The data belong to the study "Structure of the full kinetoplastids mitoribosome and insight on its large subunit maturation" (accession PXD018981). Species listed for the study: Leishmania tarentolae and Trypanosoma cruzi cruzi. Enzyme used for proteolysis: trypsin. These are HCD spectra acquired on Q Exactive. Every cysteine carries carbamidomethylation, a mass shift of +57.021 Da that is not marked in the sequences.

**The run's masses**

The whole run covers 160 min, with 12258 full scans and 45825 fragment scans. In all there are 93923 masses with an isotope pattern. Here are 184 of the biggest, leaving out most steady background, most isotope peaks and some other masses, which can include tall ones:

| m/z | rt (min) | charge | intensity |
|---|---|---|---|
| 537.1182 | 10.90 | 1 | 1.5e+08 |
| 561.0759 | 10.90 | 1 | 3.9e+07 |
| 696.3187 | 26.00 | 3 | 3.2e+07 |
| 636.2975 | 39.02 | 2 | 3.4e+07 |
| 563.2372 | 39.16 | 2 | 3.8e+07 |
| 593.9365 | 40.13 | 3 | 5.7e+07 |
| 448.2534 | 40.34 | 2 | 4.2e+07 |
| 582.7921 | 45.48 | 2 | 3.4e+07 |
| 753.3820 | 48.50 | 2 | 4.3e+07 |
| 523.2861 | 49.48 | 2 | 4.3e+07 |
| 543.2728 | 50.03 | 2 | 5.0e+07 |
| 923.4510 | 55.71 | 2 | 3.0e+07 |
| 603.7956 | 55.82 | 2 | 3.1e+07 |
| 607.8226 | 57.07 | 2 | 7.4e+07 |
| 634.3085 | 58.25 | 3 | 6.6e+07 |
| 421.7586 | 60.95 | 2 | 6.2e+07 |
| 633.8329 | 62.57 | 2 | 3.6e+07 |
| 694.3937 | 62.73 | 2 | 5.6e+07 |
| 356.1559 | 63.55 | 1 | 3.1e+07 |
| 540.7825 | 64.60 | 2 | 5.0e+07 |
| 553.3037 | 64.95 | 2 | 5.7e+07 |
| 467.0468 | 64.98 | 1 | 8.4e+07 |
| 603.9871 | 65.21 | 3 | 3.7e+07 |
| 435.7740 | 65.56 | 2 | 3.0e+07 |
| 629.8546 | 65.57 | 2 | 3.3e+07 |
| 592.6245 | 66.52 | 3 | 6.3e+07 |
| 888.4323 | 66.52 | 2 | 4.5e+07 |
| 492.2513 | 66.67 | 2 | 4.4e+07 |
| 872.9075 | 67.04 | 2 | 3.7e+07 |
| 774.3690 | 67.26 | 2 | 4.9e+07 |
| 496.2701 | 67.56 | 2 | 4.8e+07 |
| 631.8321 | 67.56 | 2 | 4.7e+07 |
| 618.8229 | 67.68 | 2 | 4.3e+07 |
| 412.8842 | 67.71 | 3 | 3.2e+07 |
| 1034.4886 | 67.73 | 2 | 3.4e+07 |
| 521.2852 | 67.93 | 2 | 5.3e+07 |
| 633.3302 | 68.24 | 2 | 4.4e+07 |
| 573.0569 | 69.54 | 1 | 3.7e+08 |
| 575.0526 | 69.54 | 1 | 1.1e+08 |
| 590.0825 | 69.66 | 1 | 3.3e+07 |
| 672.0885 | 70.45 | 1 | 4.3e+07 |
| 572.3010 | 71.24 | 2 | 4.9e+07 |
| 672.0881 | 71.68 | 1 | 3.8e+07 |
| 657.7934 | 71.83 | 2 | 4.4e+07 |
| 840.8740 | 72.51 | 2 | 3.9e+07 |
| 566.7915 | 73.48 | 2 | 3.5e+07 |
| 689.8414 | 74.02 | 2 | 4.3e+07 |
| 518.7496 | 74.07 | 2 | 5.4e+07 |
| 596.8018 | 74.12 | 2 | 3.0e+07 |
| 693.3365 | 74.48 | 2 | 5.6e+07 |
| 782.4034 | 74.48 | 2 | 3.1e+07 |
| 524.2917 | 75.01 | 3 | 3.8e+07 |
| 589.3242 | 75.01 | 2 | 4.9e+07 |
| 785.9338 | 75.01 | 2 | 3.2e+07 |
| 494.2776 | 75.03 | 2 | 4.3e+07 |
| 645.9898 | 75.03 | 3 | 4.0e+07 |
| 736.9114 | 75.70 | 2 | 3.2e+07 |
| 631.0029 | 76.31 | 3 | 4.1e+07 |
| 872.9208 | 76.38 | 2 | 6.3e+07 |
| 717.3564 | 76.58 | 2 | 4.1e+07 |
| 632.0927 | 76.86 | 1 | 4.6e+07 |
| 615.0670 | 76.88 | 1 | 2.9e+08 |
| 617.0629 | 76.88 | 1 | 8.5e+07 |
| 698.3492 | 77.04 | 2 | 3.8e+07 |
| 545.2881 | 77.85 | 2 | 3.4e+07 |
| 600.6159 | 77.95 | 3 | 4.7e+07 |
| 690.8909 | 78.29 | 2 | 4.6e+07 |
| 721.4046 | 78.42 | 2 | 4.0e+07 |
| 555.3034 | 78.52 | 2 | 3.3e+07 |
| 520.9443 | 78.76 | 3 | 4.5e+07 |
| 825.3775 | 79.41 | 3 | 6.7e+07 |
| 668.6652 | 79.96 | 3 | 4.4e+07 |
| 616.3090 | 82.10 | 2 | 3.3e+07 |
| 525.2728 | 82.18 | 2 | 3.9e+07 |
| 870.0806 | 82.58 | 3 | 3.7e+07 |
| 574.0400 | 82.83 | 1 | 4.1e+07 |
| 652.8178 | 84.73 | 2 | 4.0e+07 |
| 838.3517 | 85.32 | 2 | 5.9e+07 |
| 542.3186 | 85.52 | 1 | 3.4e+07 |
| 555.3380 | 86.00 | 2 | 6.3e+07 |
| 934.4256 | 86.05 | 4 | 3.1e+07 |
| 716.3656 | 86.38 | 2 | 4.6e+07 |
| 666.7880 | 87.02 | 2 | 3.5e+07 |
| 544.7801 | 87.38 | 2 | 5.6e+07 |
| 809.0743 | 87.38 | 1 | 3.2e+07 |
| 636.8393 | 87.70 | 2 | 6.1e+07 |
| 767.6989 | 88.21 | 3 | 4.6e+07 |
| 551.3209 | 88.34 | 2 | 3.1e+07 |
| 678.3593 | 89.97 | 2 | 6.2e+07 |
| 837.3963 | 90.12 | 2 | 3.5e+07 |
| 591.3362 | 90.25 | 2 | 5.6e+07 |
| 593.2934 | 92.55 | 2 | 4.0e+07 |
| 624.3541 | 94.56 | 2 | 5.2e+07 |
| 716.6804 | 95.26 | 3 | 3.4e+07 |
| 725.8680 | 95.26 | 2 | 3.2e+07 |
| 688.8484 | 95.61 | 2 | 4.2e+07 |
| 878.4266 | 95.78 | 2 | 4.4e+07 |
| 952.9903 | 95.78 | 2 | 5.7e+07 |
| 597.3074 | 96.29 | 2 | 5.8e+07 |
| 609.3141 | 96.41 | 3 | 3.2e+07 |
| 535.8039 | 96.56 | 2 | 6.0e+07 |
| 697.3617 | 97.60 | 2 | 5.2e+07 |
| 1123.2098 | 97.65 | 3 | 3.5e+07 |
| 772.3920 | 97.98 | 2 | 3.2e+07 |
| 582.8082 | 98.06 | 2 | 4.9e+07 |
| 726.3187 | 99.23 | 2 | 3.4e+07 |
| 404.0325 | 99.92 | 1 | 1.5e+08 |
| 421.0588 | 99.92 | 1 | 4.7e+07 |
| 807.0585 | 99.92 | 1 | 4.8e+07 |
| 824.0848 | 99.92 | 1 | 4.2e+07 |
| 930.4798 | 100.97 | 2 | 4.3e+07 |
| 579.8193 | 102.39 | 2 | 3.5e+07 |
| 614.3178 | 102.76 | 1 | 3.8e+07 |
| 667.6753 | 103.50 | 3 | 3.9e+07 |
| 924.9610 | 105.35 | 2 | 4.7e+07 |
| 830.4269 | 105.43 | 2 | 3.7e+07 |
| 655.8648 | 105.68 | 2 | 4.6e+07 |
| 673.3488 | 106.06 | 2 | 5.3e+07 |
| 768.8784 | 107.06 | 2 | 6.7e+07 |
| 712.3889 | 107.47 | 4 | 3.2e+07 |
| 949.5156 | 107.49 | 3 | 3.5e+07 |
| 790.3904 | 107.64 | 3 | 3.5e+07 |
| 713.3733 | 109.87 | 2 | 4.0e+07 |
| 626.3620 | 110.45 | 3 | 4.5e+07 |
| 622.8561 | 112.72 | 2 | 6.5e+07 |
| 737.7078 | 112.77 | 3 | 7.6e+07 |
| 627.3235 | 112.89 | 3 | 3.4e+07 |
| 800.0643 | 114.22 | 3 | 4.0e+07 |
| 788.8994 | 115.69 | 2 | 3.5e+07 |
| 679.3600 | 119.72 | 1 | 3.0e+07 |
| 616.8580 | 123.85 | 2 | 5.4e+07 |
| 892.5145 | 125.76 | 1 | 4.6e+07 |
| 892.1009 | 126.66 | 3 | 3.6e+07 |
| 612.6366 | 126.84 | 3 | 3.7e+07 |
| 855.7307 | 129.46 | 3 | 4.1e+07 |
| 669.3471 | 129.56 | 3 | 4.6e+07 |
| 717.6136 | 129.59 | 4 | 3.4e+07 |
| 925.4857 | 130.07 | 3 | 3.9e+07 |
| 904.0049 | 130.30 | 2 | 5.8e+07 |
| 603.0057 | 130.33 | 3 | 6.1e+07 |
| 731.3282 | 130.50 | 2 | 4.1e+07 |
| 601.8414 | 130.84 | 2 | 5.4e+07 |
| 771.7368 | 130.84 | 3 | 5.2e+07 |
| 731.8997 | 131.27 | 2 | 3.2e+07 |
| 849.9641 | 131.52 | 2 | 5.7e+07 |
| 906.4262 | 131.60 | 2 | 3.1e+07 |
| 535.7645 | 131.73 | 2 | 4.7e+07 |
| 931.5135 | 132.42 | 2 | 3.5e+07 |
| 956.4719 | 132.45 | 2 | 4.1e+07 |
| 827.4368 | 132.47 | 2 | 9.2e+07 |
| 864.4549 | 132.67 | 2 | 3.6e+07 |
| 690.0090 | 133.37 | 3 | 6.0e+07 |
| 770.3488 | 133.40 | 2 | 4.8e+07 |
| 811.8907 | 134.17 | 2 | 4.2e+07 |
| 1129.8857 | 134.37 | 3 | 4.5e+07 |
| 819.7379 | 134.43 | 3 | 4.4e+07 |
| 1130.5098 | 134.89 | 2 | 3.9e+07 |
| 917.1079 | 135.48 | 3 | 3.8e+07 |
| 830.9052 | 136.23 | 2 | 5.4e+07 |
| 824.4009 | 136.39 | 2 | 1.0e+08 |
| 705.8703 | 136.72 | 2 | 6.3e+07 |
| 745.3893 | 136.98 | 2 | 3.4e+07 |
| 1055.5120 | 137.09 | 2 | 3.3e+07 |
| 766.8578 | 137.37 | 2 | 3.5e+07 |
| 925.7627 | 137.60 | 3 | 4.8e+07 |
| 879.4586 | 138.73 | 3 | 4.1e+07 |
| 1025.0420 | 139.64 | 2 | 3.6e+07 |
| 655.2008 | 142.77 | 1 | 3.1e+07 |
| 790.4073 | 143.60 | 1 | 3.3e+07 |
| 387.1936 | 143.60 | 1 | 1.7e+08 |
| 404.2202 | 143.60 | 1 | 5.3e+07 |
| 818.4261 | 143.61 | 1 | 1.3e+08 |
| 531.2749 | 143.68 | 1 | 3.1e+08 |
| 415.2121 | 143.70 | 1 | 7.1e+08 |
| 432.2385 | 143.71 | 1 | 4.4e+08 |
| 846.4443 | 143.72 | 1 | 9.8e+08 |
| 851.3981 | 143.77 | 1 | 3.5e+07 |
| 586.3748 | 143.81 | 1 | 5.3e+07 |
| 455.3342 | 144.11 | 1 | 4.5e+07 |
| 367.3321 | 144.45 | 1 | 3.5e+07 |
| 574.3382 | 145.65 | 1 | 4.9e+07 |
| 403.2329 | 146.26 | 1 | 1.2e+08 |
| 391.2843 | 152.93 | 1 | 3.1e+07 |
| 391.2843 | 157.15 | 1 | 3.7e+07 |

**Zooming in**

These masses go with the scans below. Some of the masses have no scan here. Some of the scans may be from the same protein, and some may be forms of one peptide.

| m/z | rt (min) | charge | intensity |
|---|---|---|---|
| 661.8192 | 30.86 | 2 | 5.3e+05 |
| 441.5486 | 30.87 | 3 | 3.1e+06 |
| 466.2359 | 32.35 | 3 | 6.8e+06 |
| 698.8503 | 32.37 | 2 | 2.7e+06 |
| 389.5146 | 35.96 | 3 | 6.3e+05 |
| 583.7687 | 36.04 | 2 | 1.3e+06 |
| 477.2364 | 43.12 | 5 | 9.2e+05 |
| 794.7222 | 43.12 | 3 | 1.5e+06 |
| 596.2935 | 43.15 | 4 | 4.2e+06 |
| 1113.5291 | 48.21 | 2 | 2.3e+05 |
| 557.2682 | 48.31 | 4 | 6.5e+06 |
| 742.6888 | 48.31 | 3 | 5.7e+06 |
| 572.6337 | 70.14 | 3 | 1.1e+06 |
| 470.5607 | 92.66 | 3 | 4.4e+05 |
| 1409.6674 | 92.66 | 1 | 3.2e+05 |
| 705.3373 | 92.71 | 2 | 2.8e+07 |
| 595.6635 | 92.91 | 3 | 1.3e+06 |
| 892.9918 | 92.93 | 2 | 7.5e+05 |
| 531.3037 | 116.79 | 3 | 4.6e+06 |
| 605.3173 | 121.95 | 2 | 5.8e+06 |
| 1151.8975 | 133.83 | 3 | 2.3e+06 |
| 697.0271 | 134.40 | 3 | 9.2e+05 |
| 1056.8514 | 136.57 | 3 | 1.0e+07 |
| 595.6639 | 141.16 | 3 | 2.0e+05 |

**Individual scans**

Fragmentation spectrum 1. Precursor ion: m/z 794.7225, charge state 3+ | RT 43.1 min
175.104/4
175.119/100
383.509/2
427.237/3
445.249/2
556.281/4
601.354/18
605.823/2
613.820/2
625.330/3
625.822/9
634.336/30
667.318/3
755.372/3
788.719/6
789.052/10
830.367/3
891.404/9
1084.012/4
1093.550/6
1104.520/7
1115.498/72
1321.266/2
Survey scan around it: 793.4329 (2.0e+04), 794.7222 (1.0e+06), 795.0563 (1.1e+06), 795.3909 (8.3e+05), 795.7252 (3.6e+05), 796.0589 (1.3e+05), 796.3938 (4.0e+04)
Peak identities:
175.119 y1
601.354 y5
605.823 y11²⁺
625.330 y12-H2O²⁺
625.822 y12-NH3²⁺
634.336 y12²⁺
788.719 prec-H2O³⁺
789.052 prec-NH3³⁺
830.367 b8
891.404 b18²⁺
1104.520 b22²⁺
1115.498 b11
Top hit: SGTDESPRLGDGPGSRPDAAQRR
Assignment confidence: 0.60
Other candidates: none of these (0.40)
From: Uncharacterized protein (LtaPh_2409400, A0A640KIQ3), if the peptide is right

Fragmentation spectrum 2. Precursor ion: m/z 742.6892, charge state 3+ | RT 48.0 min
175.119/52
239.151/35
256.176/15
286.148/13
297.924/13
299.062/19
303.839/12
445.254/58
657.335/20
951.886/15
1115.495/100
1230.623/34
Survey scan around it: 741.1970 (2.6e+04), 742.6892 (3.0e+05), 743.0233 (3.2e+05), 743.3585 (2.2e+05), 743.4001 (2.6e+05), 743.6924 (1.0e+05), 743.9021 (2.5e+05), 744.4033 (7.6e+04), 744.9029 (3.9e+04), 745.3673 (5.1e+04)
Peak identities:
175.119 y1
286.148 y2-NH3
445.254 y4
657.335 y6
1115.495 b11
Top hit: SGTDESPRLGDGPGSRPDAAQR
Assignment confidence: 0.60
Other candidates: none of these (0.40)
From: Uncharacterized protein (LtaPh_2409400, A0A640KIQ3), if the peptide is right

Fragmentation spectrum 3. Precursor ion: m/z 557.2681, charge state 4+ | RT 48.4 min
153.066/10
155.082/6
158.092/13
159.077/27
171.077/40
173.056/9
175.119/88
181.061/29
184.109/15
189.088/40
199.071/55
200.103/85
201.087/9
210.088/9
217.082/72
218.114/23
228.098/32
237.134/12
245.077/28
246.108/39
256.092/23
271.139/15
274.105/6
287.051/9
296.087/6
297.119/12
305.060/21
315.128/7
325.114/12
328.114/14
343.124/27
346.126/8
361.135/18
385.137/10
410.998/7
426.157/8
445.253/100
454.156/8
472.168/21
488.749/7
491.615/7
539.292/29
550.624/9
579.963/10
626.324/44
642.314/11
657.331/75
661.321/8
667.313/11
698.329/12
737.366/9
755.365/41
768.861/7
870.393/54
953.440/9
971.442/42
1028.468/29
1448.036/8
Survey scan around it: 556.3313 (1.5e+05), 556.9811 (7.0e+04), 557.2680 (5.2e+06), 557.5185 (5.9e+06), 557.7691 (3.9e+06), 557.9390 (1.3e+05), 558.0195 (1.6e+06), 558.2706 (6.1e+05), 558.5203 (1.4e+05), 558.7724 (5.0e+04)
Peak identities:
158.092 y1-NH3
175.119 y1
218.114 a3
228.098 b3-H2O
246.108 b3
256.092 internal GTD-H2O
271.139 internal AAQ
274.105 internal GTD
328.114 internal TDE-H2O
343.124 b4-H2O
346.126 internal TDE
361.135 b4
445.253 y4
472.168 b5-H2O
539.292 internal PRLGD
550.624 y16³⁺
642.314 y13²⁺
657.331 y6
953.440 b20-H2O²⁺
Top hit: SGTDESPRLGDGPGSRPDAAQR
Assignment confidence: 0.90
From: Uncharacterized protein (LtaPh_2409400, A0A640KIQ3)

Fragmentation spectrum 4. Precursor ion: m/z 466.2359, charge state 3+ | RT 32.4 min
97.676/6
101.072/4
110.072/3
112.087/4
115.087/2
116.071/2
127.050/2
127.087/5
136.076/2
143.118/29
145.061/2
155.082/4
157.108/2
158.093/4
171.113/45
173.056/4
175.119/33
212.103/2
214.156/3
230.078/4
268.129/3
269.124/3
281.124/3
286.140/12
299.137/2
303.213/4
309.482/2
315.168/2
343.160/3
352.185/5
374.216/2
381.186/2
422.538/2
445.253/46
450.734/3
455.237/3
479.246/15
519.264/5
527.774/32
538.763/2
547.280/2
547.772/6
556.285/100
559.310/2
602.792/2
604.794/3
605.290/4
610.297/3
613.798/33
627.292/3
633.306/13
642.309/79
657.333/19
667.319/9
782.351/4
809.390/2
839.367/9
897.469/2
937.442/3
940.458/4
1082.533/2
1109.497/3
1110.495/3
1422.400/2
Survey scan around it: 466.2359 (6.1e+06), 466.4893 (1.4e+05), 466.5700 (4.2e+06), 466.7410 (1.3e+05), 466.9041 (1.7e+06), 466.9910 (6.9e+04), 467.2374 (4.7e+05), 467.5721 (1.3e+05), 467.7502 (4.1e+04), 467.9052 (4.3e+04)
Relative to scan 3, the neutral mass is about 829.36 Da lighter. The peaks in common include scan 3's y1, y4, y6 and y13²⁺.
Peak identities:
101.072 imm. Q
112.087 imm. R-NH3
127.050 internal GS-H2O
127.087 internal GP-CO
143.118 a2
145.061 internal GS
155.082 internal GP
157.108 y1-H2O
158.093 y1-NH3
171.113 b2
173.056 internal GD
175.119 y1
212.103 internal GPG
230.078 internal GDG
268.129 b3-H2O
286.140 b3
299.137 internal GPGS
315.168 a4
343.160 b4
374.216 y3
445.253 y4
450.734 y8²⁺
479.246 y9²⁺
519.264 y10-NH3²⁺
527.774 y10²⁺
538.763 b12-H2O²⁺
547.280 y11-H2O²⁺
556.285 y11²⁺
602.792 b13-H2O²⁺
604.794 y12-H2O²⁺
605.290 y12-NH3²⁺
610.297 internal PGSRPD
613.798 y12²⁺
633.306 y13-H2O²⁺
642.309 y13²⁺
657.333 y6
940.458 y9-NH3
Top hit: LGDGPGSRPDAAQR
Assignment confidence: 0.99
From: Uncharacterized protein (LtaPh_2409400, A0A640KIQ3)

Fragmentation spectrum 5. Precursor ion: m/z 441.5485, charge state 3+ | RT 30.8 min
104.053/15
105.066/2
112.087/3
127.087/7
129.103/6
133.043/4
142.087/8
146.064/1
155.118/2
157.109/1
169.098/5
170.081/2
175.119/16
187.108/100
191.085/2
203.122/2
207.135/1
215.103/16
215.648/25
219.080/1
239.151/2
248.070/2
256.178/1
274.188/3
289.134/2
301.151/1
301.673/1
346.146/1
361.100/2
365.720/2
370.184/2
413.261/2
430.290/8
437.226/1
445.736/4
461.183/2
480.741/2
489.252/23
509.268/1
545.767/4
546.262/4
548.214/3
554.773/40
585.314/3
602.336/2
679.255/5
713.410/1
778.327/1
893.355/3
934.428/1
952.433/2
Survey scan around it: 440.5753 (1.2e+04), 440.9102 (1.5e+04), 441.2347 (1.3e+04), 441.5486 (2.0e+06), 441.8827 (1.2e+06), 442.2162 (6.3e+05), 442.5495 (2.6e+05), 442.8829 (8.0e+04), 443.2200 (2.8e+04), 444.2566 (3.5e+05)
Peak identities:
104.053 imm. M
112.087 imm. R-NH3
133.043 imm. C(cam)
157.109 y1-H2O
175.119 y1
187.108 a2
191.085 internal MS-CO
207.135 y3-NH3²⁺
215.103 b2
215.648 y3²⁺
219.080 internal MS
248.070 internal SC
256.178 internal VR
289.134 internal CK
301.151 internal KGD
301.673 y5²⁺
346.146 b3
365.720 y6²⁺
370.184 y9³⁺
413.261 y3-NH3
430.290 y3
437.226 y7-NH3²⁺
445.736 y7²⁺
461.183 internal CKGD
480.741 y8-NH3²⁺
489.252 y8²⁺
545.767 y9-H2O²⁺
546.262 y9-NH3²⁺
554.773 y9²⁺
585.314 y5-NH3
602.336 y5
713.410 y6-NH3
778.327 b7
893.355 b8
Top hit: DVMSCKGDVRR
Assignment confidence: 0.99
From: Uncharacterized protein (LtaPh_2409400, A0A640KIQ3)

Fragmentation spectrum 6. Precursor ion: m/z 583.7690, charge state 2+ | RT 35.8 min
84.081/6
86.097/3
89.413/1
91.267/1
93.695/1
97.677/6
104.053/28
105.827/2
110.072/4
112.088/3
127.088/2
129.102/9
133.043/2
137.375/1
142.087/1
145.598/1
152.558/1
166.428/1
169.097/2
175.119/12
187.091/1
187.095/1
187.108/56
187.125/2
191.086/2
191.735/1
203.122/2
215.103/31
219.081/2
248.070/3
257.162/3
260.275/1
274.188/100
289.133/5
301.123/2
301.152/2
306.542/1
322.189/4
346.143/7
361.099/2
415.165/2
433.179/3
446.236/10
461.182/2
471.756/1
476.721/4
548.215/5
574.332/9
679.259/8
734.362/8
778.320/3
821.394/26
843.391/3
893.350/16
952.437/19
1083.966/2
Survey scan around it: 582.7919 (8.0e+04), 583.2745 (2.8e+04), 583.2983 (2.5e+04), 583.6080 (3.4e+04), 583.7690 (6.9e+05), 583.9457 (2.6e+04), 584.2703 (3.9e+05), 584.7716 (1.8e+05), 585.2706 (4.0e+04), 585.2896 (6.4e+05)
Relative to scan 5, the neutral mass is about 156.10 Da lighter. Recurring here: that scan's b2, b3, b7, b8 and y1. Moved by the same mass, divided by the ion's charge: scan 5's y3 to 274.188 (y2 here), y5 to 446.236 (y4 here), y9²⁺ to 476.721 (y8²⁺ here).
Peak identities:
84.081 imm. K-NH3
104.053 imm. M
112.088 imm. R-NH3
133.043 imm. C(cam)
175.119 y1
187.108 a2
191.086 internal MS-CO
215.103 b2
219.081 internal MS
248.070 internal SC
257.162 y2-NH3
274.188 y2
289.133 internal CK
301.152 internal KGD
346.143 b3
415.165 b4-H2O
433.179 b4
446.236 y4
461.182 internal CKGD
476.721 y8²⁺
574.332 y5
734.362 y6
778.320 b7
821.394 y7
893.350 b8
952.437 y8
Top hit: DVMSCKGDVR
Assignment confidence: 0.99
From: Uncharacterized protein (LtaPh_2409400, A0A640KIQ3)

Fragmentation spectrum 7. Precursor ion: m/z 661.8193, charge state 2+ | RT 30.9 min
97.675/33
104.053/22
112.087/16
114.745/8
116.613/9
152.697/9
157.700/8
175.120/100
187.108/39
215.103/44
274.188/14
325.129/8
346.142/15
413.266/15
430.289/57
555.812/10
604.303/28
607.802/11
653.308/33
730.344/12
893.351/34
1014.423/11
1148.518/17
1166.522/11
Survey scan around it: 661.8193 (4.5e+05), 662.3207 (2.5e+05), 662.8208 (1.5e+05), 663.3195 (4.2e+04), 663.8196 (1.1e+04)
The same neutral mass as scan 5, at another charge and at about the same time. Shared peaks include that scan's b2, b3, b8, y1 and y3.
Peak identities:
104.053 imm. M
112.087 imm. R-NH3
175.120 y1
187.108 a2
215.103 b2
346.142 b3
413.266 y3-NH3
430.289 y3
604.303 y10²⁺
653.308 prec-NH3²⁺
893.351 b8
1148.518 b10
Top hit: DVMSCKGDVRR
Assignment confidence: 0.99
From: Uncharacterized protein (LtaPh_2409400, A0A640KIQ3)

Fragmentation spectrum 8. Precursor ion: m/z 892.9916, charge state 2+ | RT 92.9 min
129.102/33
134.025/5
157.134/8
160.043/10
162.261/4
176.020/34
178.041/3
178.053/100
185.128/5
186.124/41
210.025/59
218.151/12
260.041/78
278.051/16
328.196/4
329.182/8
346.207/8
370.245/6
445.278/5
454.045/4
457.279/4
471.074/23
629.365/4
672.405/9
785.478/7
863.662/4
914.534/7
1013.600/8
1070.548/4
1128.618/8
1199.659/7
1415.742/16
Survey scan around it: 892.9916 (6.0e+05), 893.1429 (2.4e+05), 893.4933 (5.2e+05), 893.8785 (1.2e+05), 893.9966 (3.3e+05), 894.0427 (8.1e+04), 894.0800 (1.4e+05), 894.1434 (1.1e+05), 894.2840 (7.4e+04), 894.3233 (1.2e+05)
Peak identities:
129.102 y1-H2O
157.134 a2
185.128 b2
218.151 y2
328.196 y3-H2O
329.182 y3-NH3
346.207 y3
370.245 b4
445.278 y4
457.279 b5
672.405 y7
785.478 y8
914.534 y9
1013.600 y10
1128.618 y11
1199.659 y12
1415.742 y14
Top hit: ALGKSEADVELGGLVQAK
Assignment confidence: 0.99
From: Uncharacterized protein (LtaPh_2409400, A0A640KIQ3)

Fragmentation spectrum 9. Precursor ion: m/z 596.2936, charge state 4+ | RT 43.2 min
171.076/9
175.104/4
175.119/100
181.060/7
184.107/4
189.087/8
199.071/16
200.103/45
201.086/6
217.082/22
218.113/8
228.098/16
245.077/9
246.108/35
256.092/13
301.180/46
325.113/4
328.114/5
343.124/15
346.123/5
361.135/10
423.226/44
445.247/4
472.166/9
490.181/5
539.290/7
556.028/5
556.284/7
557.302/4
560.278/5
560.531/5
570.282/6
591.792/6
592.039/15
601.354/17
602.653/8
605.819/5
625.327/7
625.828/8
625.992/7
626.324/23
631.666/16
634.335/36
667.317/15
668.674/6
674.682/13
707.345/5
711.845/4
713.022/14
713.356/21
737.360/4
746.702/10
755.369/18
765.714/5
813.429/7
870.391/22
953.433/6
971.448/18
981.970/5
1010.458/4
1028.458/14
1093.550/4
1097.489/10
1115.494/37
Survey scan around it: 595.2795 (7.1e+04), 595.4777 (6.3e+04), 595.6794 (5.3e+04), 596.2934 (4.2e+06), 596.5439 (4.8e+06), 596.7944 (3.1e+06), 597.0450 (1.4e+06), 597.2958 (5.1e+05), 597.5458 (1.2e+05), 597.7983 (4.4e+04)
Against scan 3, the neutral mass is about 156.10 Da heavier. Shared peaks include scan 3's b3, b4 and y1. Shifted by that mass, divided by the ion's charge: scan 3's y4 to 601.354 (y5 here), y6 to 813.429 (y7 here), y16³⁺ to 602.653 (y17³⁺ here).
Peak identities:
175.119 y1
189.087 internal TD-CO
199.071 internal TD-H2O
200.103 internal AQ
217.082 internal TD
218.113 a3
228.098 b3-H2O
245.077 internal DE
246.108 b3
301.180 y5²⁺
328.114 internal TDE-H2O
343.124 b4-H2O
346.123 internal TDE
361.135 b4
423.226 y12³⁺
472.166 b5-H2O
490.181 b5
539.290 internal PRLGD
557.302 y10²⁺
560.278 y21⁴⁺
560.531 y21⁴⁺ isotope
591.792 prec-H2O⁴⁺
592.039 prec-NH3⁴⁺
601.354 y5
602.653 y17³⁺
605.819 y11²⁺
625.327 y12-H2O²⁺
625.828 y12-NH3²⁺
631.666 y18³⁺
634.335 y12²⁺
674.682 y19³⁺
711.845 y14-NH3²⁺
713.022 y20³⁺
713.356 y20³⁺ isotope
746.702 y21³⁺
765.714 y22³⁺
813.429 y7
953.433 b20-H2O²⁺
1097.489 b11-H2O
1115.494 b11
Top hit: SGTDESPRLGDGPGSRPDAAQRR
Assignment confidence: 0.99
From: Uncharacterized protein (LtaPh_2409400, A0A640KIQ3)

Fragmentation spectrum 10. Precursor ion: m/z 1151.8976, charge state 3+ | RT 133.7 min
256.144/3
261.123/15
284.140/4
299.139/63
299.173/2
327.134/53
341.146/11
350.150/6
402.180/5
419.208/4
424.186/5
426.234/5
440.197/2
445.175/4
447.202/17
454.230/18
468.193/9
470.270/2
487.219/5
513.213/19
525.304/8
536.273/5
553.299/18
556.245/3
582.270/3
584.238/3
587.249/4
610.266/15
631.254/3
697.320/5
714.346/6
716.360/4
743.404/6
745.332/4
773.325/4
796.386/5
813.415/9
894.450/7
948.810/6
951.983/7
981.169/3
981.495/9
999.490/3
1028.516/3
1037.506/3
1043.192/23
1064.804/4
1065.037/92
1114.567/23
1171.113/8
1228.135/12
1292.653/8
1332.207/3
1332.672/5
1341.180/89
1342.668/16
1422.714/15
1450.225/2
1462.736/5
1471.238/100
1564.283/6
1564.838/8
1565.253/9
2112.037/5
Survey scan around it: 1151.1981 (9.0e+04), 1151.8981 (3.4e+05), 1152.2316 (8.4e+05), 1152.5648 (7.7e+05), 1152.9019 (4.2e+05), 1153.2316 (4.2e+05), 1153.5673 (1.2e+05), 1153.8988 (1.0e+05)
Peak identities:
256.144 internal WP-CO
261.123 internal PY
284.140 internal WP
299.139 a2
327.134 b2
341.146 internal PEN
350.150 internal YW
447.202 internal YWP
454.230 internal PENL
470.270 y8²⁺
487.219 internal PYPE
513.213 b3
553.299 internal PENLV
582.270 a4
610.266 b4
714.346 internal PYPENL
745.332 a5
773.325 b5
951.983 y18²⁺
1043.192 y28³⁺
1065.037 y20²⁺
1114.567 y21²⁺
1171.113 y22²⁺
1228.135 y23²⁺
1292.653 y24²⁺
1332.672 y25-NH3²⁺
1341.180 y25²⁺
1422.714 y26²⁺
1462.736 y27-NH3²⁺
1471.238 y27²⁺
1564.283 y28²⁺
2112.037 y20-NH3
Top hit: YYWPYPENLVPEGATTSPFQSSPVPSVRER
Assignment confidence: 0.90
From: Uncharacterized protein (LtaPh_2409400, A0A640KIQ3)

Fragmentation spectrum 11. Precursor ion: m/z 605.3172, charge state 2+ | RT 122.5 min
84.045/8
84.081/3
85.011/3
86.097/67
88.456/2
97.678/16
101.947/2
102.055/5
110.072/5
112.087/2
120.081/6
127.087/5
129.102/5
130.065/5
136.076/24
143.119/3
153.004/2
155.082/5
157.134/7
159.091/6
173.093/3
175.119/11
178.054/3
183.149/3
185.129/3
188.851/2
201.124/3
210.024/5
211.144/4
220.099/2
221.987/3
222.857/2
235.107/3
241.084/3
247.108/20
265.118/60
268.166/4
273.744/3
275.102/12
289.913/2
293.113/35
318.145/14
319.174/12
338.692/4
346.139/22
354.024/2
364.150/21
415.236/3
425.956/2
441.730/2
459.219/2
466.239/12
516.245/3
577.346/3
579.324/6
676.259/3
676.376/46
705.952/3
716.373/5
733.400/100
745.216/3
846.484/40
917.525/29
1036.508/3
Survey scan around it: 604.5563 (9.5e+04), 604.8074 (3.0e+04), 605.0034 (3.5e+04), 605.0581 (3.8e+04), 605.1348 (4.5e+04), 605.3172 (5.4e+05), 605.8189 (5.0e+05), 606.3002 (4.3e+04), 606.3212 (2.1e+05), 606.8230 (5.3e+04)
Peak identities:
84.045 imm. E-H2O
86.097 imm. L/I
102.055 a1
112.087 imm. R-NH3
120.081 imm. F
127.087 internal GP-CO
136.076 imm. Y
155.082 internal GP
157.134 internal AL-CO
175.119 y1
183.149 internal PL-CO
185.129 internal AL
211.144 internal PL
235.107 internal YA
265.118 a2
268.166 internal LGP
275.102 b2-H2O
293.113 b2
319.174 y3
338.692 y6²⁺
346.139 b3-H2O
364.150 b3
415.236 y8-NH3²⁺
459.219 b4-H2O
466.239 y4
516.245 b5-H2O
579.324 y5
676.376 y6
716.373 y7-NH3
733.400 y7
846.484 y8
917.525 y9
Top hit: EYALGPLFGSR
Assignment confidence: 0.99
From: Uncharacterized protein (LtaPh_2409400, A0A640KIQ3)

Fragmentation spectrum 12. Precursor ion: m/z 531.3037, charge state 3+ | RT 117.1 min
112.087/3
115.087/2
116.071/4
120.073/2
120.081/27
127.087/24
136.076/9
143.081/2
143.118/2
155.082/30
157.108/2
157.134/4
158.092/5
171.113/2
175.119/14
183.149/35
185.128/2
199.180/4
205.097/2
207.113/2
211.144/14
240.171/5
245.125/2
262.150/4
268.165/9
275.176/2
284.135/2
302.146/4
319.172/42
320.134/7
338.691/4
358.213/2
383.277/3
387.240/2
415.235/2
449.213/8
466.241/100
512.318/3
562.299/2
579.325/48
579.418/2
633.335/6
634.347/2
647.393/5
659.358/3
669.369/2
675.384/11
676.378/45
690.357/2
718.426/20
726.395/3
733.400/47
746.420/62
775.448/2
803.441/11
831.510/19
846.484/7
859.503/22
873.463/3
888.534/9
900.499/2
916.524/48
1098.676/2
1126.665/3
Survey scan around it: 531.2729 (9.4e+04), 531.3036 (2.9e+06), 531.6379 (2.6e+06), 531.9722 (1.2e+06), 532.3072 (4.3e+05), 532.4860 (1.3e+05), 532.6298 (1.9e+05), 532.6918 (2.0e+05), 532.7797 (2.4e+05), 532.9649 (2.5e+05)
Relative to scan 11, the neutral mass is about 382.27 Da heavier. Shared peaks include that scan's y1, y3, y4, y5, y6, y6²⁺, y7 and y8. Shifted by that mass: that scan's b2 to 675.384 (b5 here), b3 to 746.420 (b6 here).
Peak identities:
112.087 imm. R-NH3
120.081 imm. F
127.087 internal GP-CO
136.076 imm. Y
143.118 internal LG-CO
155.082 internal GP
157.108 y1-H2O
157.134 internal AL-CO
158.092 y1-NH3
171.113 internal LG
175.119 y1
183.149 internal PL-CO
185.128 internal AL
199.180 a2
205.097 internal FG
211.144 internal PL
245.125 y2-NH3
262.150 y2
268.165 internal LGP
302.146 y3-NH3
319.172 y3
338.691 y6²⁺
358.213 internal PLF
383.277 b3
415.235 y8-NH3²⁺
449.213 y4-NH3
466.241 y4
512.318 b4
562.299 y5-NH3
579.325 y5
659.358 y6-NH3
675.384 b5
676.378 y6
718.426 a6
733.400 y7
746.420 b6
831.510 a7
846.484 y8
859.503 b7
888.534 a8
900.499 y9-NH3
916.524 b8
1126.665 b10
Top hit: IIREYALGPLFGSR
Assignment confidence: 0.99
From: Uncharacterized protein (LtaPh_2409400, A0A640KIQ3)

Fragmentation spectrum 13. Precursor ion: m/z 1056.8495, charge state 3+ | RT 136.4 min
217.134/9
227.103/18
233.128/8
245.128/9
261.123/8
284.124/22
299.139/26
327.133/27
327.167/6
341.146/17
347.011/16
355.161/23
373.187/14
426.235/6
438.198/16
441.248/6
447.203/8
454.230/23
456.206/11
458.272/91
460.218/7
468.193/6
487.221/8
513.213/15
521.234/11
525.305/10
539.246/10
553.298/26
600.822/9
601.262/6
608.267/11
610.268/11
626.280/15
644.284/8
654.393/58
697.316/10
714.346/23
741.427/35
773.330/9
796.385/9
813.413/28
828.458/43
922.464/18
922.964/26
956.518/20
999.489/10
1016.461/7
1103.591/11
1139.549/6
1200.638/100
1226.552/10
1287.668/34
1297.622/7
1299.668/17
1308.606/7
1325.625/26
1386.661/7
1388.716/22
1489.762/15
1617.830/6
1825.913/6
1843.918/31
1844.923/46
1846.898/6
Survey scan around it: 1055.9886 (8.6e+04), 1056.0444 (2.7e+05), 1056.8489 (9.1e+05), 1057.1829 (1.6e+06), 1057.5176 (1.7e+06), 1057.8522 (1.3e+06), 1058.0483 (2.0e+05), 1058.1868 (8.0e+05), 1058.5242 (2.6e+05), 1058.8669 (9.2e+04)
Against scan 10, this peptide measures about 285.14 Da lighter. Recurring here: scan 10's b2, b3, b4 and b5. Shifted by that mass, divided by the ion's charge: scan 10's y20²⁺ to 922.464 (y18²⁺ here).
Peak identities:
217.134 internal PF-CO
227.103 internal PE
233.128 internal PY-CO
245.128 internal PF
261.123 internal PY
284.124 internal PEG
299.139 a2
327.133 b2
341.146 internal PEN
355.161 internal PEGA
373.187 internal PFQ
441.248 y4-NH3
447.203 internal YWP
454.230 internal PENL
456.206 internal PEGAT
458.272 y4
460.218 internal SPFQ
487.221 internal PYPE
513.213 b3
553.298 internal PENLV
600.822 y11²⁺
601.262 internal PYPEN
610.268 b4
654.393 y6
714.346 internal PYPENL
741.427 y7
773.330 b5
828.458 y8
922.464 y18²⁺
922.964 y18²⁺ isotope
956.518 y9
1103.591 y10
1200.638 y11
1226.552 b9
1287.668 y12
1297.622 a10
1308.606 b10-NH3
1325.625 b10
1388.716 y13
1489.762 y14
1617.830 y16
1825.913 y18-H2O
1843.918 y18
1844.923 y18 isotope
Top hit: YYWPYPENLVPEGATTSPFQSSPVPSVR
Assignment confidence: 0.99
From: Uncharacterized protein (LtaPh_2409400, A0A640KIQ3)

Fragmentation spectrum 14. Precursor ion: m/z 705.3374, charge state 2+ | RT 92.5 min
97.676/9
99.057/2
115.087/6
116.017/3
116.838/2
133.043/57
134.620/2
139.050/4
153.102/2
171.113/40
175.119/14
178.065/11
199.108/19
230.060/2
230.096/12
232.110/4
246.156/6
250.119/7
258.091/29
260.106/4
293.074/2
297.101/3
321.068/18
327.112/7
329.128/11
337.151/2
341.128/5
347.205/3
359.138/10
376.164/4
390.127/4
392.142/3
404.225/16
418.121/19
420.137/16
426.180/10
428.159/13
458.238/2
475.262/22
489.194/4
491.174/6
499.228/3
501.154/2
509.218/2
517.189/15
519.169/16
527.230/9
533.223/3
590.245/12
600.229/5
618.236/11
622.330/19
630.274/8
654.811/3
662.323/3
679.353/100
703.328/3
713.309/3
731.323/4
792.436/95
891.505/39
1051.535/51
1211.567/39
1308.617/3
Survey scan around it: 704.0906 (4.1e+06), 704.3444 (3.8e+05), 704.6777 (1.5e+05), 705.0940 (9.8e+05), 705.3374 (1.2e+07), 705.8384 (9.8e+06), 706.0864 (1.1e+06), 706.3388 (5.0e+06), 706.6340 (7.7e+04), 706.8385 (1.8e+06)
Peak identities:
133.043 imm. C(cam)
171.113 a2
175.119 y1
199.108 b2
230.096 internal PC-CO
232.110 internal CV-CO
246.156 y2
258.091 internal PC
260.106 internal CV
293.074 internal CC-CO
321.068 internal CC
341.128 b3-H2O
347.205 y3
359.138 b3
404.225 y4
418.121 internal PCC
420.137 internal CCV
458.238 y5-NH3
475.262 y5
491.174 a4
501.154 b4-H2O
517.189 internal PCCV
519.169 b4
533.223 internal CCVL
590.245 a5
600.229 b5-H2O
618.236 b5
622.330 y6
630.274 internal PCCVL
654.811 y12²⁺
662.323 y7-NH3
679.353 y7
703.328 a6
713.309 b6-H2O
731.323 b6
792.436 y8
891.505 y9
1051.535 y10
1211.567 y11
1308.617 y12
Top hit: TPCCVLGFAGTAR
Assignment confidence: 0.99
From: Uncharacterized protein (LtaPh_2409400, A0A640KIQ3)

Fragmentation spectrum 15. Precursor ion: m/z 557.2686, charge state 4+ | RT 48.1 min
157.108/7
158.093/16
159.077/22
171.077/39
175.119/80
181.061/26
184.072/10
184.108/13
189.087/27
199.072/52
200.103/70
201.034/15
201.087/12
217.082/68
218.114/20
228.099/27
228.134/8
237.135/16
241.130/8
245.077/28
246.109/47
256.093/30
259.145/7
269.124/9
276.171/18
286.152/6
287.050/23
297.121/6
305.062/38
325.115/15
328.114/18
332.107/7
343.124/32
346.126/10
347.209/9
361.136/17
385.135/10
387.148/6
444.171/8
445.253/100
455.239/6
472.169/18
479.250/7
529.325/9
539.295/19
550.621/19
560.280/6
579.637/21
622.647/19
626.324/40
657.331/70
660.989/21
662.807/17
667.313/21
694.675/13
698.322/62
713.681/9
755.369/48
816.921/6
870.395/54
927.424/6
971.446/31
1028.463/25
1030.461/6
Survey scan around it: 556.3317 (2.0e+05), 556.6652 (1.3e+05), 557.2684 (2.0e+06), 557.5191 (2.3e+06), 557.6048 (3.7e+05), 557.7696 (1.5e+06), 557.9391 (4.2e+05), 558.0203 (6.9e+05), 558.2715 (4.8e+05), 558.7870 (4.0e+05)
Same precursor as scan 3 and at about the same time. The peaks in common include scan 3's b3, b4, y1, y4, y6 and y16³⁺.
Peak identities:
157.108 y1-H2O
158.093 y1-NH3
159.077 internal GT
175.119 y1
189.087 internal TD-CO
199.072 internal TD-H2O
200.103 internal AQ
217.082 internal TD
218.114 a3
228.099 b3-H2O
245.077 internal DE
246.109 b3
286.152 y2-NH3
328.114 internal TDE-H2O
332.107 internal DES
343.124 b4-H2O
346.126 internal TDE
361.136 b4
445.253 y4
472.169 b5-H2O
479.250 y9²⁺
539.295 internal PRLGD
550.621 y16³⁺
560.280 y5
579.637 y17³⁺
622.647 y18³⁺
657.331 y6
660.989 y19³⁺
694.675 y20³⁺
713.681 y21³⁺
816.921 y16-NH3²⁺
Top hit: SGTDESPRLGDGPGSRPDAAQR
Assignment confidence: 0.99
From: Uncharacterized protein (LtaPh_2409400, A0A640KIQ3)

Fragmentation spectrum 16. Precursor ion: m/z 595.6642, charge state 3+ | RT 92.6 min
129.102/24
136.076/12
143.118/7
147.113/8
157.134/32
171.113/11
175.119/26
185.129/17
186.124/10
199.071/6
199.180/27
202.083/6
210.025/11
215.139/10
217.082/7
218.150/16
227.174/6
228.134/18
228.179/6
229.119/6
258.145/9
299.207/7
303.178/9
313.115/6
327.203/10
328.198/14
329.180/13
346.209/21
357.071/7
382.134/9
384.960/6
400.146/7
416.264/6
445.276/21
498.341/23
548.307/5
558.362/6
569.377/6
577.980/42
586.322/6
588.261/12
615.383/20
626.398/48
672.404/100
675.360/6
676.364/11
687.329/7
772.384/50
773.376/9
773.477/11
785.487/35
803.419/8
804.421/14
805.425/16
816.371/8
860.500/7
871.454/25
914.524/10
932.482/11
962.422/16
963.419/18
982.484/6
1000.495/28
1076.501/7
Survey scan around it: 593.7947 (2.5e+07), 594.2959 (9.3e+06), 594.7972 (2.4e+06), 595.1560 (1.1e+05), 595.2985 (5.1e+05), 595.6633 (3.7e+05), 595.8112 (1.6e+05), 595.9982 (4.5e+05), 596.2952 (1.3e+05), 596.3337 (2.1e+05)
Same neutral mass as scan 8, at another charge and at about the same time. Shared peaks include that scan's b2, y2, y3, y4, y7, y8 and y9.
Peak identities:
129.102 y1-H2O
143.118 internal LG-CO
147.113 y1
157.134 a2
171.113 internal LG
185.129 b2
186.124 internal GK
199.071 internal SE-H2O
217.082 internal SE
218.150 y2
228.134 internal VQ
229.119 internal VE
299.207 internal LGK
327.203 internal GGLV
328.198 y3-H2O
329.180 b7²⁺
346.209 y3
445.276 y4
558.362 y5
586.322 b6
615.383 y6
672.404 y7
772.384 b8
785.487 y8
871.454 b9
914.524 y9
982.484 b10-H2O
1000.495 b10
Top hit: ALGKSEADVELGGLVQAK
Assignment confidence: 0.99
From: Uncharacterized protein (LtaPh_2409400, A0A640KIQ3)

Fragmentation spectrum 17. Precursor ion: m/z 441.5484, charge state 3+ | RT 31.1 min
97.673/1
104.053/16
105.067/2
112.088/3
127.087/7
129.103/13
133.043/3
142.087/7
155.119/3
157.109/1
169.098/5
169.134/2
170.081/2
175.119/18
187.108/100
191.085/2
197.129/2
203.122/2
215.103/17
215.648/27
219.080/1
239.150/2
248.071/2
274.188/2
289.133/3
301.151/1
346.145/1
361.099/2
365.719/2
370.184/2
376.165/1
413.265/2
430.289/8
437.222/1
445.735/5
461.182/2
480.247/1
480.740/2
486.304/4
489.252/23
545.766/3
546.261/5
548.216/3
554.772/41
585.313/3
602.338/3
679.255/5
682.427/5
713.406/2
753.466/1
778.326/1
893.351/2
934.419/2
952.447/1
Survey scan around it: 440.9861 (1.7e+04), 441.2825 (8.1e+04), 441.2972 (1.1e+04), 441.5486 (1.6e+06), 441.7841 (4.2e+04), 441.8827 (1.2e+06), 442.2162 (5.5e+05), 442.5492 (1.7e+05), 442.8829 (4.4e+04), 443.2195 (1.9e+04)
The same precursor as scan 5 and at about the same time. Shared peaks include scan 5's y3, y3²⁺, y5, y6²⁺, y7²⁺, y8²⁺, y9²⁺ and y9³⁺.
Peak identities:
104.053 imm. M
112.088 imm. R-NH3
133.043 imm. C(cam)
157.109 y1-H2O
175.119 y1
187.108 a2
191.085 internal MS-CO
215.103 b2
215.648 y3²⁺
219.080 internal MS
248.071 internal SC
289.133 internal CK
301.151 internal KGD
346.145 b3
365.719 y6²⁺
370.184 y9³⁺
376.165 internal SCK
413.265 y3-NH3
430.289 y3
437.222 y7-NH3²⁺
445.735 y7²⁺
461.182 internal CKGD
480.247 y8-H2O²⁺
480.740 y8-NH3²⁺
489.252 y8²⁺
545.766 y9-H2O²⁺
546.261 y9-NH3²⁺
554.772 y9²⁺
585.313 y5-NH3
602.338 y5
713.406 y6-NH3
778.326 b7
893.351 b8
Top hit: DVMSCKGDVRR
Assignment confidence: 0.99
From: Uncharacterized protein (LtaPh_2409400, A0A640KIQ3)

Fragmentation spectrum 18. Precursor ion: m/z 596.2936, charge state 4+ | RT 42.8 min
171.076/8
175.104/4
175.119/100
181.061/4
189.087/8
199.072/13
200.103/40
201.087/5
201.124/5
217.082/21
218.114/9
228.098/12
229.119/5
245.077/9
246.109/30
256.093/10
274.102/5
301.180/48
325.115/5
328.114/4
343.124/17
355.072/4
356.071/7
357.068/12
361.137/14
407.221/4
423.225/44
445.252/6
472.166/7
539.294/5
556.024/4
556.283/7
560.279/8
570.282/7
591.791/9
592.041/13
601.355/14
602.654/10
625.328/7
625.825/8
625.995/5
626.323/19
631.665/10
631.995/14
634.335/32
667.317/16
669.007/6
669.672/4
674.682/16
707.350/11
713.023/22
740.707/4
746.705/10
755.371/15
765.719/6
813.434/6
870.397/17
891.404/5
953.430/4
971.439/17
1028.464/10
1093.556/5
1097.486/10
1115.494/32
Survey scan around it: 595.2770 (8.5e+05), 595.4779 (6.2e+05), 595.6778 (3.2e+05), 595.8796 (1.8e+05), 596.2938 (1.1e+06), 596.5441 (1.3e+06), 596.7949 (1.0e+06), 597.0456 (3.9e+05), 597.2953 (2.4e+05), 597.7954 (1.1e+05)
Same precursor as scan 9 and at about the same time. Recurring here: that scan's y12³⁺, y17³⁺, y18³⁺, y19³⁺, y20³⁺, y21³⁺, y21⁴⁺ and y22³⁺.
Peak identities:
175.119 y1
189.087 internal TD-CO
199.072 internal TD-H2O
200.103 internal AQ
201.124 y5³⁺
217.082 internal TD
218.114 a3
228.098 b3-H2O
245.077 internal DE
246.109 b3
256.093 internal GTD-H2O
274.102 internal GTD
301.180 y5²⁺
343.124 b4-H2O
361.137 b4
407.221 y7²⁺
423.225 y12³⁺
472.166 b5-H2O
539.294 internal PRLGD
560.279 y21⁴⁺
591.791 prec-H2O⁴⁺
592.041 prec-NH3⁴⁺
601.355 y5
602.654 y17³⁺
625.328 y12-H2O²⁺
625.825 y12-NH3²⁺
631.665 y18³⁺
631.995 y18³⁺ isotope
634.335 y12²⁺
674.682 y19³⁺
713.023 y20³⁺
746.705 y21³⁺
765.719 y22³⁺
813.434 y7
891.404 b18²⁺
953.430 b20-H2O²⁺
1097.486 b11-H2O
1115.494 b11
Top hit: SGTDESPRLGDGPGSRPDAAQRR
Assignment confidence: 0.90
From: Uncharacterized protein (LtaPh_2409400, A0A640KIQ3)

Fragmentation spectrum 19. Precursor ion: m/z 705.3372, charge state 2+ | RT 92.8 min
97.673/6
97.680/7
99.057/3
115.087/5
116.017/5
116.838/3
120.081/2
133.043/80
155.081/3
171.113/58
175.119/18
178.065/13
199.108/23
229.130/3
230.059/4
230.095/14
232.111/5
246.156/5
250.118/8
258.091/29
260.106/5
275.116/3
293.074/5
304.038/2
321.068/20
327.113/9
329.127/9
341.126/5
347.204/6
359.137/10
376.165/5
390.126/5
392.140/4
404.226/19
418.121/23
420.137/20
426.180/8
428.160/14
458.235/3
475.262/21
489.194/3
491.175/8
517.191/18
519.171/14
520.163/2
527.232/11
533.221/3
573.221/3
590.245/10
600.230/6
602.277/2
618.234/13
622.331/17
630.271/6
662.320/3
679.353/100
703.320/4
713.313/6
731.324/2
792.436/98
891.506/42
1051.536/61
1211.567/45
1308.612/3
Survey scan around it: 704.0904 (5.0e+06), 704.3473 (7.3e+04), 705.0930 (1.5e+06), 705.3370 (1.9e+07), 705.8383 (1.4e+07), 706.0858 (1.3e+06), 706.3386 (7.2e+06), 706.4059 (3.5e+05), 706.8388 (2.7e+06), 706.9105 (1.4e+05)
Same precursor as scan 14 and at about the same time. Recurring here: that scan's y5, y6, y7, y8, y9, y10, y11 and y12.
Peak identities:
120.081 imm. F
133.043 imm. C(cam)
171.113 a2
175.119 y1
199.108 b2
229.130 y2-NH3
230.095 internal PC-CO
232.111 internal CV-CO
246.156 y2
258.091 internal PC
260.106 internal CV
293.074 internal CC-CO
321.068 internal CC
341.126 b3-H2O
347.204 y3
359.137 b3
404.226 y4
418.121 internal PCC
420.137 internal CCV
458.235 y5-NH3
475.262 y5
491.175 a4
517.191 internal PCCV
519.171 b4
533.221 internal CCVL
590.245 a5
600.230 b5-H2O
618.234 b5
622.331 y6
630.271 internal PCCVL
662.320 y7-NH3
679.353 y7
713.313 b6-H2O
731.324 b6
792.436 y8
891.506 y9
1051.536 y10
1211.567 y11
1308.612 y12
Top hit: TPCCVLGFAGTAR
Assignment confidence: 0.99
From: Uncharacterized protein (LtaPh_2409400, A0A640KIQ3)

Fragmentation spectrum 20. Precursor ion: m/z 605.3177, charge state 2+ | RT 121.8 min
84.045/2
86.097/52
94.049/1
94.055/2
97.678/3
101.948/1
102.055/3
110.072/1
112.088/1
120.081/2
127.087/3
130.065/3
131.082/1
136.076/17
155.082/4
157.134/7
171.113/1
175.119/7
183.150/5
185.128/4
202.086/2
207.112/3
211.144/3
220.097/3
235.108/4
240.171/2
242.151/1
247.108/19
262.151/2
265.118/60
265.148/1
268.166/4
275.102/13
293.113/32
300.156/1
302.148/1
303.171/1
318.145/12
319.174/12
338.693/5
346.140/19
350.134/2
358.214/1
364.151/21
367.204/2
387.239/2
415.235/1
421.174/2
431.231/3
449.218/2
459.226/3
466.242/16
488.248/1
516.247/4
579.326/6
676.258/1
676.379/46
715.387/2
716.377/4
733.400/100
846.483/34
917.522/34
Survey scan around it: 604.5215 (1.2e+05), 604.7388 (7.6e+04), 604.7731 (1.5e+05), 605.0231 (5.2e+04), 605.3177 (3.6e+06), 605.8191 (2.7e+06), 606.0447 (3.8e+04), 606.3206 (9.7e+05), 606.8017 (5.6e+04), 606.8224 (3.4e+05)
The same precursor as scan 11. The peaks in common include scan 11's y3, y4, y5, y6, y6²⁺, y7, y8 and y9.
Peak identities:
84.045 imm. E-H2O
86.097 imm. L/I
102.055 a1
112.088 imm. R-NH3
120.081 imm. F
127.087 internal GP-CO
136.076 imm. Y
155.082 internal GP
157.134 internal AL-CO
171.113 internal LG
175.119 y1
183.150 internal PL-CO
185.128 internal AL
207.112 internal YA-CO
211.144 internal PL
235.108 internal YA
242.151 internal ALG
262.151 y2
265.118 a2
268.166 internal LGP
275.102 b2-H2O
293.113 b2
302.148 y3-NH3
319.174 y3
338.693 y6²⁺
346.140 b3-H2O
358.214 internal PLF
364.151 b3
367.204 y7²⁺
415.235 y8-NH3²⁺
449.218 y4-NH3
459.226 b4-H2O
466.242 y4
516.247 b5-H2O
579.326 y5
676.379 y6
715.387 y7-H2O
716.377 y7-NH3
733.400 y7
846.483 y8
917.522 y9
Top hit: EYALGPLFGSR
Assignment confidence: 0.99
From: Uncharacterized protein (LtaPh_2409400, A0A640KIQ3)

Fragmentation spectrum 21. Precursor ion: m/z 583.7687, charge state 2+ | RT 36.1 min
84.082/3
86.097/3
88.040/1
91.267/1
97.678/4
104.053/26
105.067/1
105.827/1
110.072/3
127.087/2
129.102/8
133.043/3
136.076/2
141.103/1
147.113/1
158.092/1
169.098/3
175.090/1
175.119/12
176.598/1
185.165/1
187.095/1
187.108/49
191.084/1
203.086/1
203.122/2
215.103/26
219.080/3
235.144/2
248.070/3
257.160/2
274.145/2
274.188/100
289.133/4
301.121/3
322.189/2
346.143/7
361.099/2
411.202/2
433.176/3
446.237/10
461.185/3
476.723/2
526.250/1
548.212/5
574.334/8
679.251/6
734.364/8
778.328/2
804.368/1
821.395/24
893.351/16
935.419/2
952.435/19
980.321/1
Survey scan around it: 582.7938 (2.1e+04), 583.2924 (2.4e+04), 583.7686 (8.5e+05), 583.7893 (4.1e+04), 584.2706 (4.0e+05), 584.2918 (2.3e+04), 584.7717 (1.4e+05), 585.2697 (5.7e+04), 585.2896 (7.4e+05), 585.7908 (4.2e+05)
Same precursor as scan 6 and at about the same time. Shared peaks include that scan's y1, y2, y4, y5, y6, y7, y8 and y8²⁺.
Peak identities:
84.082 imm. K-NH3
88.040 a1
104.053 imm. M
133.043 imm. C(cam)
158.092 y1-NH3
175.119 y1
187.108 a2
191.084 internal MS-CO
215.103 b2
219.080 internal MS
248.070 internal SC
257.160 y2-NH3
274.188 y2
289.133 internal CK
346.143 b3
411.202 y7²⁺
433.176 b4
446.237 y4
461.185 internal CKGD
476.723 y8²⁺
574.334 y5
734.364 y6
778.328 b7
804.368 y7-NH3
821.395 y7
893.351 b8
952.435 y8
Top hit: DVMSCKGDVR
Assignment confidence: 0.99
From: Uncharacterized protein (LtaPh_2409400, A0A640KIQ3)

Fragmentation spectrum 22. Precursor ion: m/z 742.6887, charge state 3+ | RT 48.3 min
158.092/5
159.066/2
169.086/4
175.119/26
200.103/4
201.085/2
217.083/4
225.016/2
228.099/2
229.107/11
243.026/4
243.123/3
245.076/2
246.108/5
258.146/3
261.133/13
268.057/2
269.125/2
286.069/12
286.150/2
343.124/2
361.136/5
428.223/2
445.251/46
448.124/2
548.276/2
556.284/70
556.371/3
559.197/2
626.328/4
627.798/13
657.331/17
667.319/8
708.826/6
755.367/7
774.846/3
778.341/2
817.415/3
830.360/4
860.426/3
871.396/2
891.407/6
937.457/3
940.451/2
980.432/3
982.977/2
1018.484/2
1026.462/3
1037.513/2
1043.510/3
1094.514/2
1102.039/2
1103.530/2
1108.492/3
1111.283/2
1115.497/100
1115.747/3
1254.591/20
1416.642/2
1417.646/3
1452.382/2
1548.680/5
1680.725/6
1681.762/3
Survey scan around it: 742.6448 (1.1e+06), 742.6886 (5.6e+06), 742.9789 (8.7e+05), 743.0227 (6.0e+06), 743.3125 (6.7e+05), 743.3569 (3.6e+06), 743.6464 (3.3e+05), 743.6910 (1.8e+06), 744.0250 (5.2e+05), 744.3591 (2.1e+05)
The same neutral mass as scan 3, in a different charge state and at about the same time. Shared peaks include scan 3's b3, b4, y1, y4 and y6.
Peak identities:
158.092 y1-NH3
175.119 y1
200.103 internal AQ
217.083 internal TD
228.099 b3-H2O
245.076 internal DE
246.108 b3
286.150 y2-NH3
343.124 b4-H2O
361.136 b4
428.223 y4-NH3
445.251 y4
556.284 y11²⁺
559.197 b6-H2O
657.331 y6
830.360 b8
860.426 y17-NH3²⁺
891.407 b18²⁺
940.451 y9-NH3
1037.513 y10-NH3
1115.497 b11
Top hit: SGTDESPRLGDGPGSRPDAAQR
Assignment confidence: 0.90
From: Uncharacterized protein (LtaPh_2409400, A0A640KIQ3)

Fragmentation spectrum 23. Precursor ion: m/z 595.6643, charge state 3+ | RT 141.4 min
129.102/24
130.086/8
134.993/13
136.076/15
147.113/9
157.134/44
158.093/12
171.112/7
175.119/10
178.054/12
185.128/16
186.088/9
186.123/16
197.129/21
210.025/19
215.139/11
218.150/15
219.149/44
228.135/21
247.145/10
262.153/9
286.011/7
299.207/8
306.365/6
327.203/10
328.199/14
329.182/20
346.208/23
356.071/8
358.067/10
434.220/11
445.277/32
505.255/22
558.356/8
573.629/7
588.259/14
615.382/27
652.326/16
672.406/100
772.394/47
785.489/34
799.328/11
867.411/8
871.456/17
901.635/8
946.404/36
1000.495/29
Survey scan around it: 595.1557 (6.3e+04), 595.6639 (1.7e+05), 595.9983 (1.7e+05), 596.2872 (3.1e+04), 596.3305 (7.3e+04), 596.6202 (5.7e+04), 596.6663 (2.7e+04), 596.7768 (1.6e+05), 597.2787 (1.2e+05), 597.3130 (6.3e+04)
The same precursor as scan 16, but 49 min later. Recurring here: that scan's y1, y2, y3, y4, y5, y6, y7 and y8.
Peak identities:
129.102 y1-H2O
130.086 y1-NH3
147.113 y1
157.134 a2
171.112 internal LG
185.128 b2
186.123 internal GK
218.150 y2
228.135 internal VQ
299.207 internal LGK
327.203 internal GGLV
328.199 y3-H2O
329.182 b7²⁺
346.208 y3
445.277 y4
558.356 y5
615.382 y6
672.406 y7
785.489 y8
871.456 b9
1000.495 b10
Top hit: ALGKSEADVELGGLVQAK
Assignment confidence: 0.99
From: Uncharacterized protein (LtaPh_2409400, A0A640KIQ3)

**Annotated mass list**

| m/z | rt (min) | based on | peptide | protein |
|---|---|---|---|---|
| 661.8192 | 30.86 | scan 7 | DVMSCKGDVRR | Uncharacterized protein (A0A640KIQ3) |
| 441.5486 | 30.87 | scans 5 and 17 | DVMSCKGDVRR | Uncharacterized protein (A0A640KIQ3) |
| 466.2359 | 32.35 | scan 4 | LGDGPGSRPDAAQR | Uncharacterized protein (A0A640KIQ3) |
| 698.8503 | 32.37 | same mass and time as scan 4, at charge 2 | LGDGPGSRPDAAQR | Uncharacterized protein (A0A640KIQ3) |
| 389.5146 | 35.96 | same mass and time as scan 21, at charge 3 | DVMSCKGDVR | Uncharacterized protein (A0A640KIQ3) |
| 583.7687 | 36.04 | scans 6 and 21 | DVMSCKGDVR | Uncharacterized protein (A0A640KIQ3) |
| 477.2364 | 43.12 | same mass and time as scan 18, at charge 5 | SGTDESPRLGDGPGSRPDAAQRR | Uncharacterized protein (A0A640KIQ3) |
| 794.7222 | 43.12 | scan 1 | SGTDESPRLGDGPGSRPDAAQRR (uncertain) | Uncharacterized protein (A0A640KIQ3), if the peptide is right |
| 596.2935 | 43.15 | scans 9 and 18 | SGTDESPRLGDGPGSRPDAAQRR | Uncharacterized protein (A0A640KIQ3) |
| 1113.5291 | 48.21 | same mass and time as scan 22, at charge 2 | SGTDESPRLGDGPGSRPDAAQR | Uncharacterized protein (A0A640KIQ3) |
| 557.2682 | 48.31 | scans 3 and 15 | SGTDESPRLGDGPGSRPDAAQR | Uncharacterized protein (A0A640KIQ3) |
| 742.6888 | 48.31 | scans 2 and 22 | SGTDESPRLGDGPGSRPDAAQR | Uncharacterized protein (A0A640KIQ3) |
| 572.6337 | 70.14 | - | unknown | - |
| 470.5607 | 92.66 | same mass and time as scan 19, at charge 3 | TPCCVLGFAGTAR | Uncharacterized protein (A0A640KIQ3) |
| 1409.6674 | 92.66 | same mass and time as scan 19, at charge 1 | TPCCVLGFAGTAR | Uncharacterized protein (A0A640KIQ3) |
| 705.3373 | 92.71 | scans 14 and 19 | TPCCVLGFAGTAR | Uncharacterized protein (A0A640KIQ3) |
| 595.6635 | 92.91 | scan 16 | ALGKSEADVELGGLVQAK | Uncharacterized protein (A0A640KIQ3) |
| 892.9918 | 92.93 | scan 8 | ALGKSEADVELGGLVQAK | Uncharacterized protein (A0A640KIQ3) |
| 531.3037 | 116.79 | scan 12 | IIREYALGPLFGSR | Uncharacterized protein (A0A640KIQ3) |
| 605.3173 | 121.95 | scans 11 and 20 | EYALGPLFGSR | Uncharacterized protein (A0A640KIQ3) |
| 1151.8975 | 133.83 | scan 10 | YYWPYPENLVPEGATTSPFQSSPVPSVRER | Uncharacterized protein (A0A640KIQ3) |
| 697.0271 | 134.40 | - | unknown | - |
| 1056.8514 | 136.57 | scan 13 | YYWPYPENLVPEGATTSPFQSSPVPSVR | Uncharacterized protein (A0A640KIQ3) |
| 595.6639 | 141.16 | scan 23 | ALGKSEADVELGGLVQAK | Uncharacterized protein (A0A640KIQ3) |

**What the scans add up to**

- Scans 3, 4, 5, 6, 7, 8, 9, 10, 11, 12, 13, 14, 15, 16, 17, 18, 19, 20, 21, 22 and 23: 11 peptides of Uncharacterized protein (LtaPh_2409400, A0A640KIQ3). These scans cover residues 71-138, 143-160 and 167-189 of its 344 residues. Scans 1 and 2 may belong here too.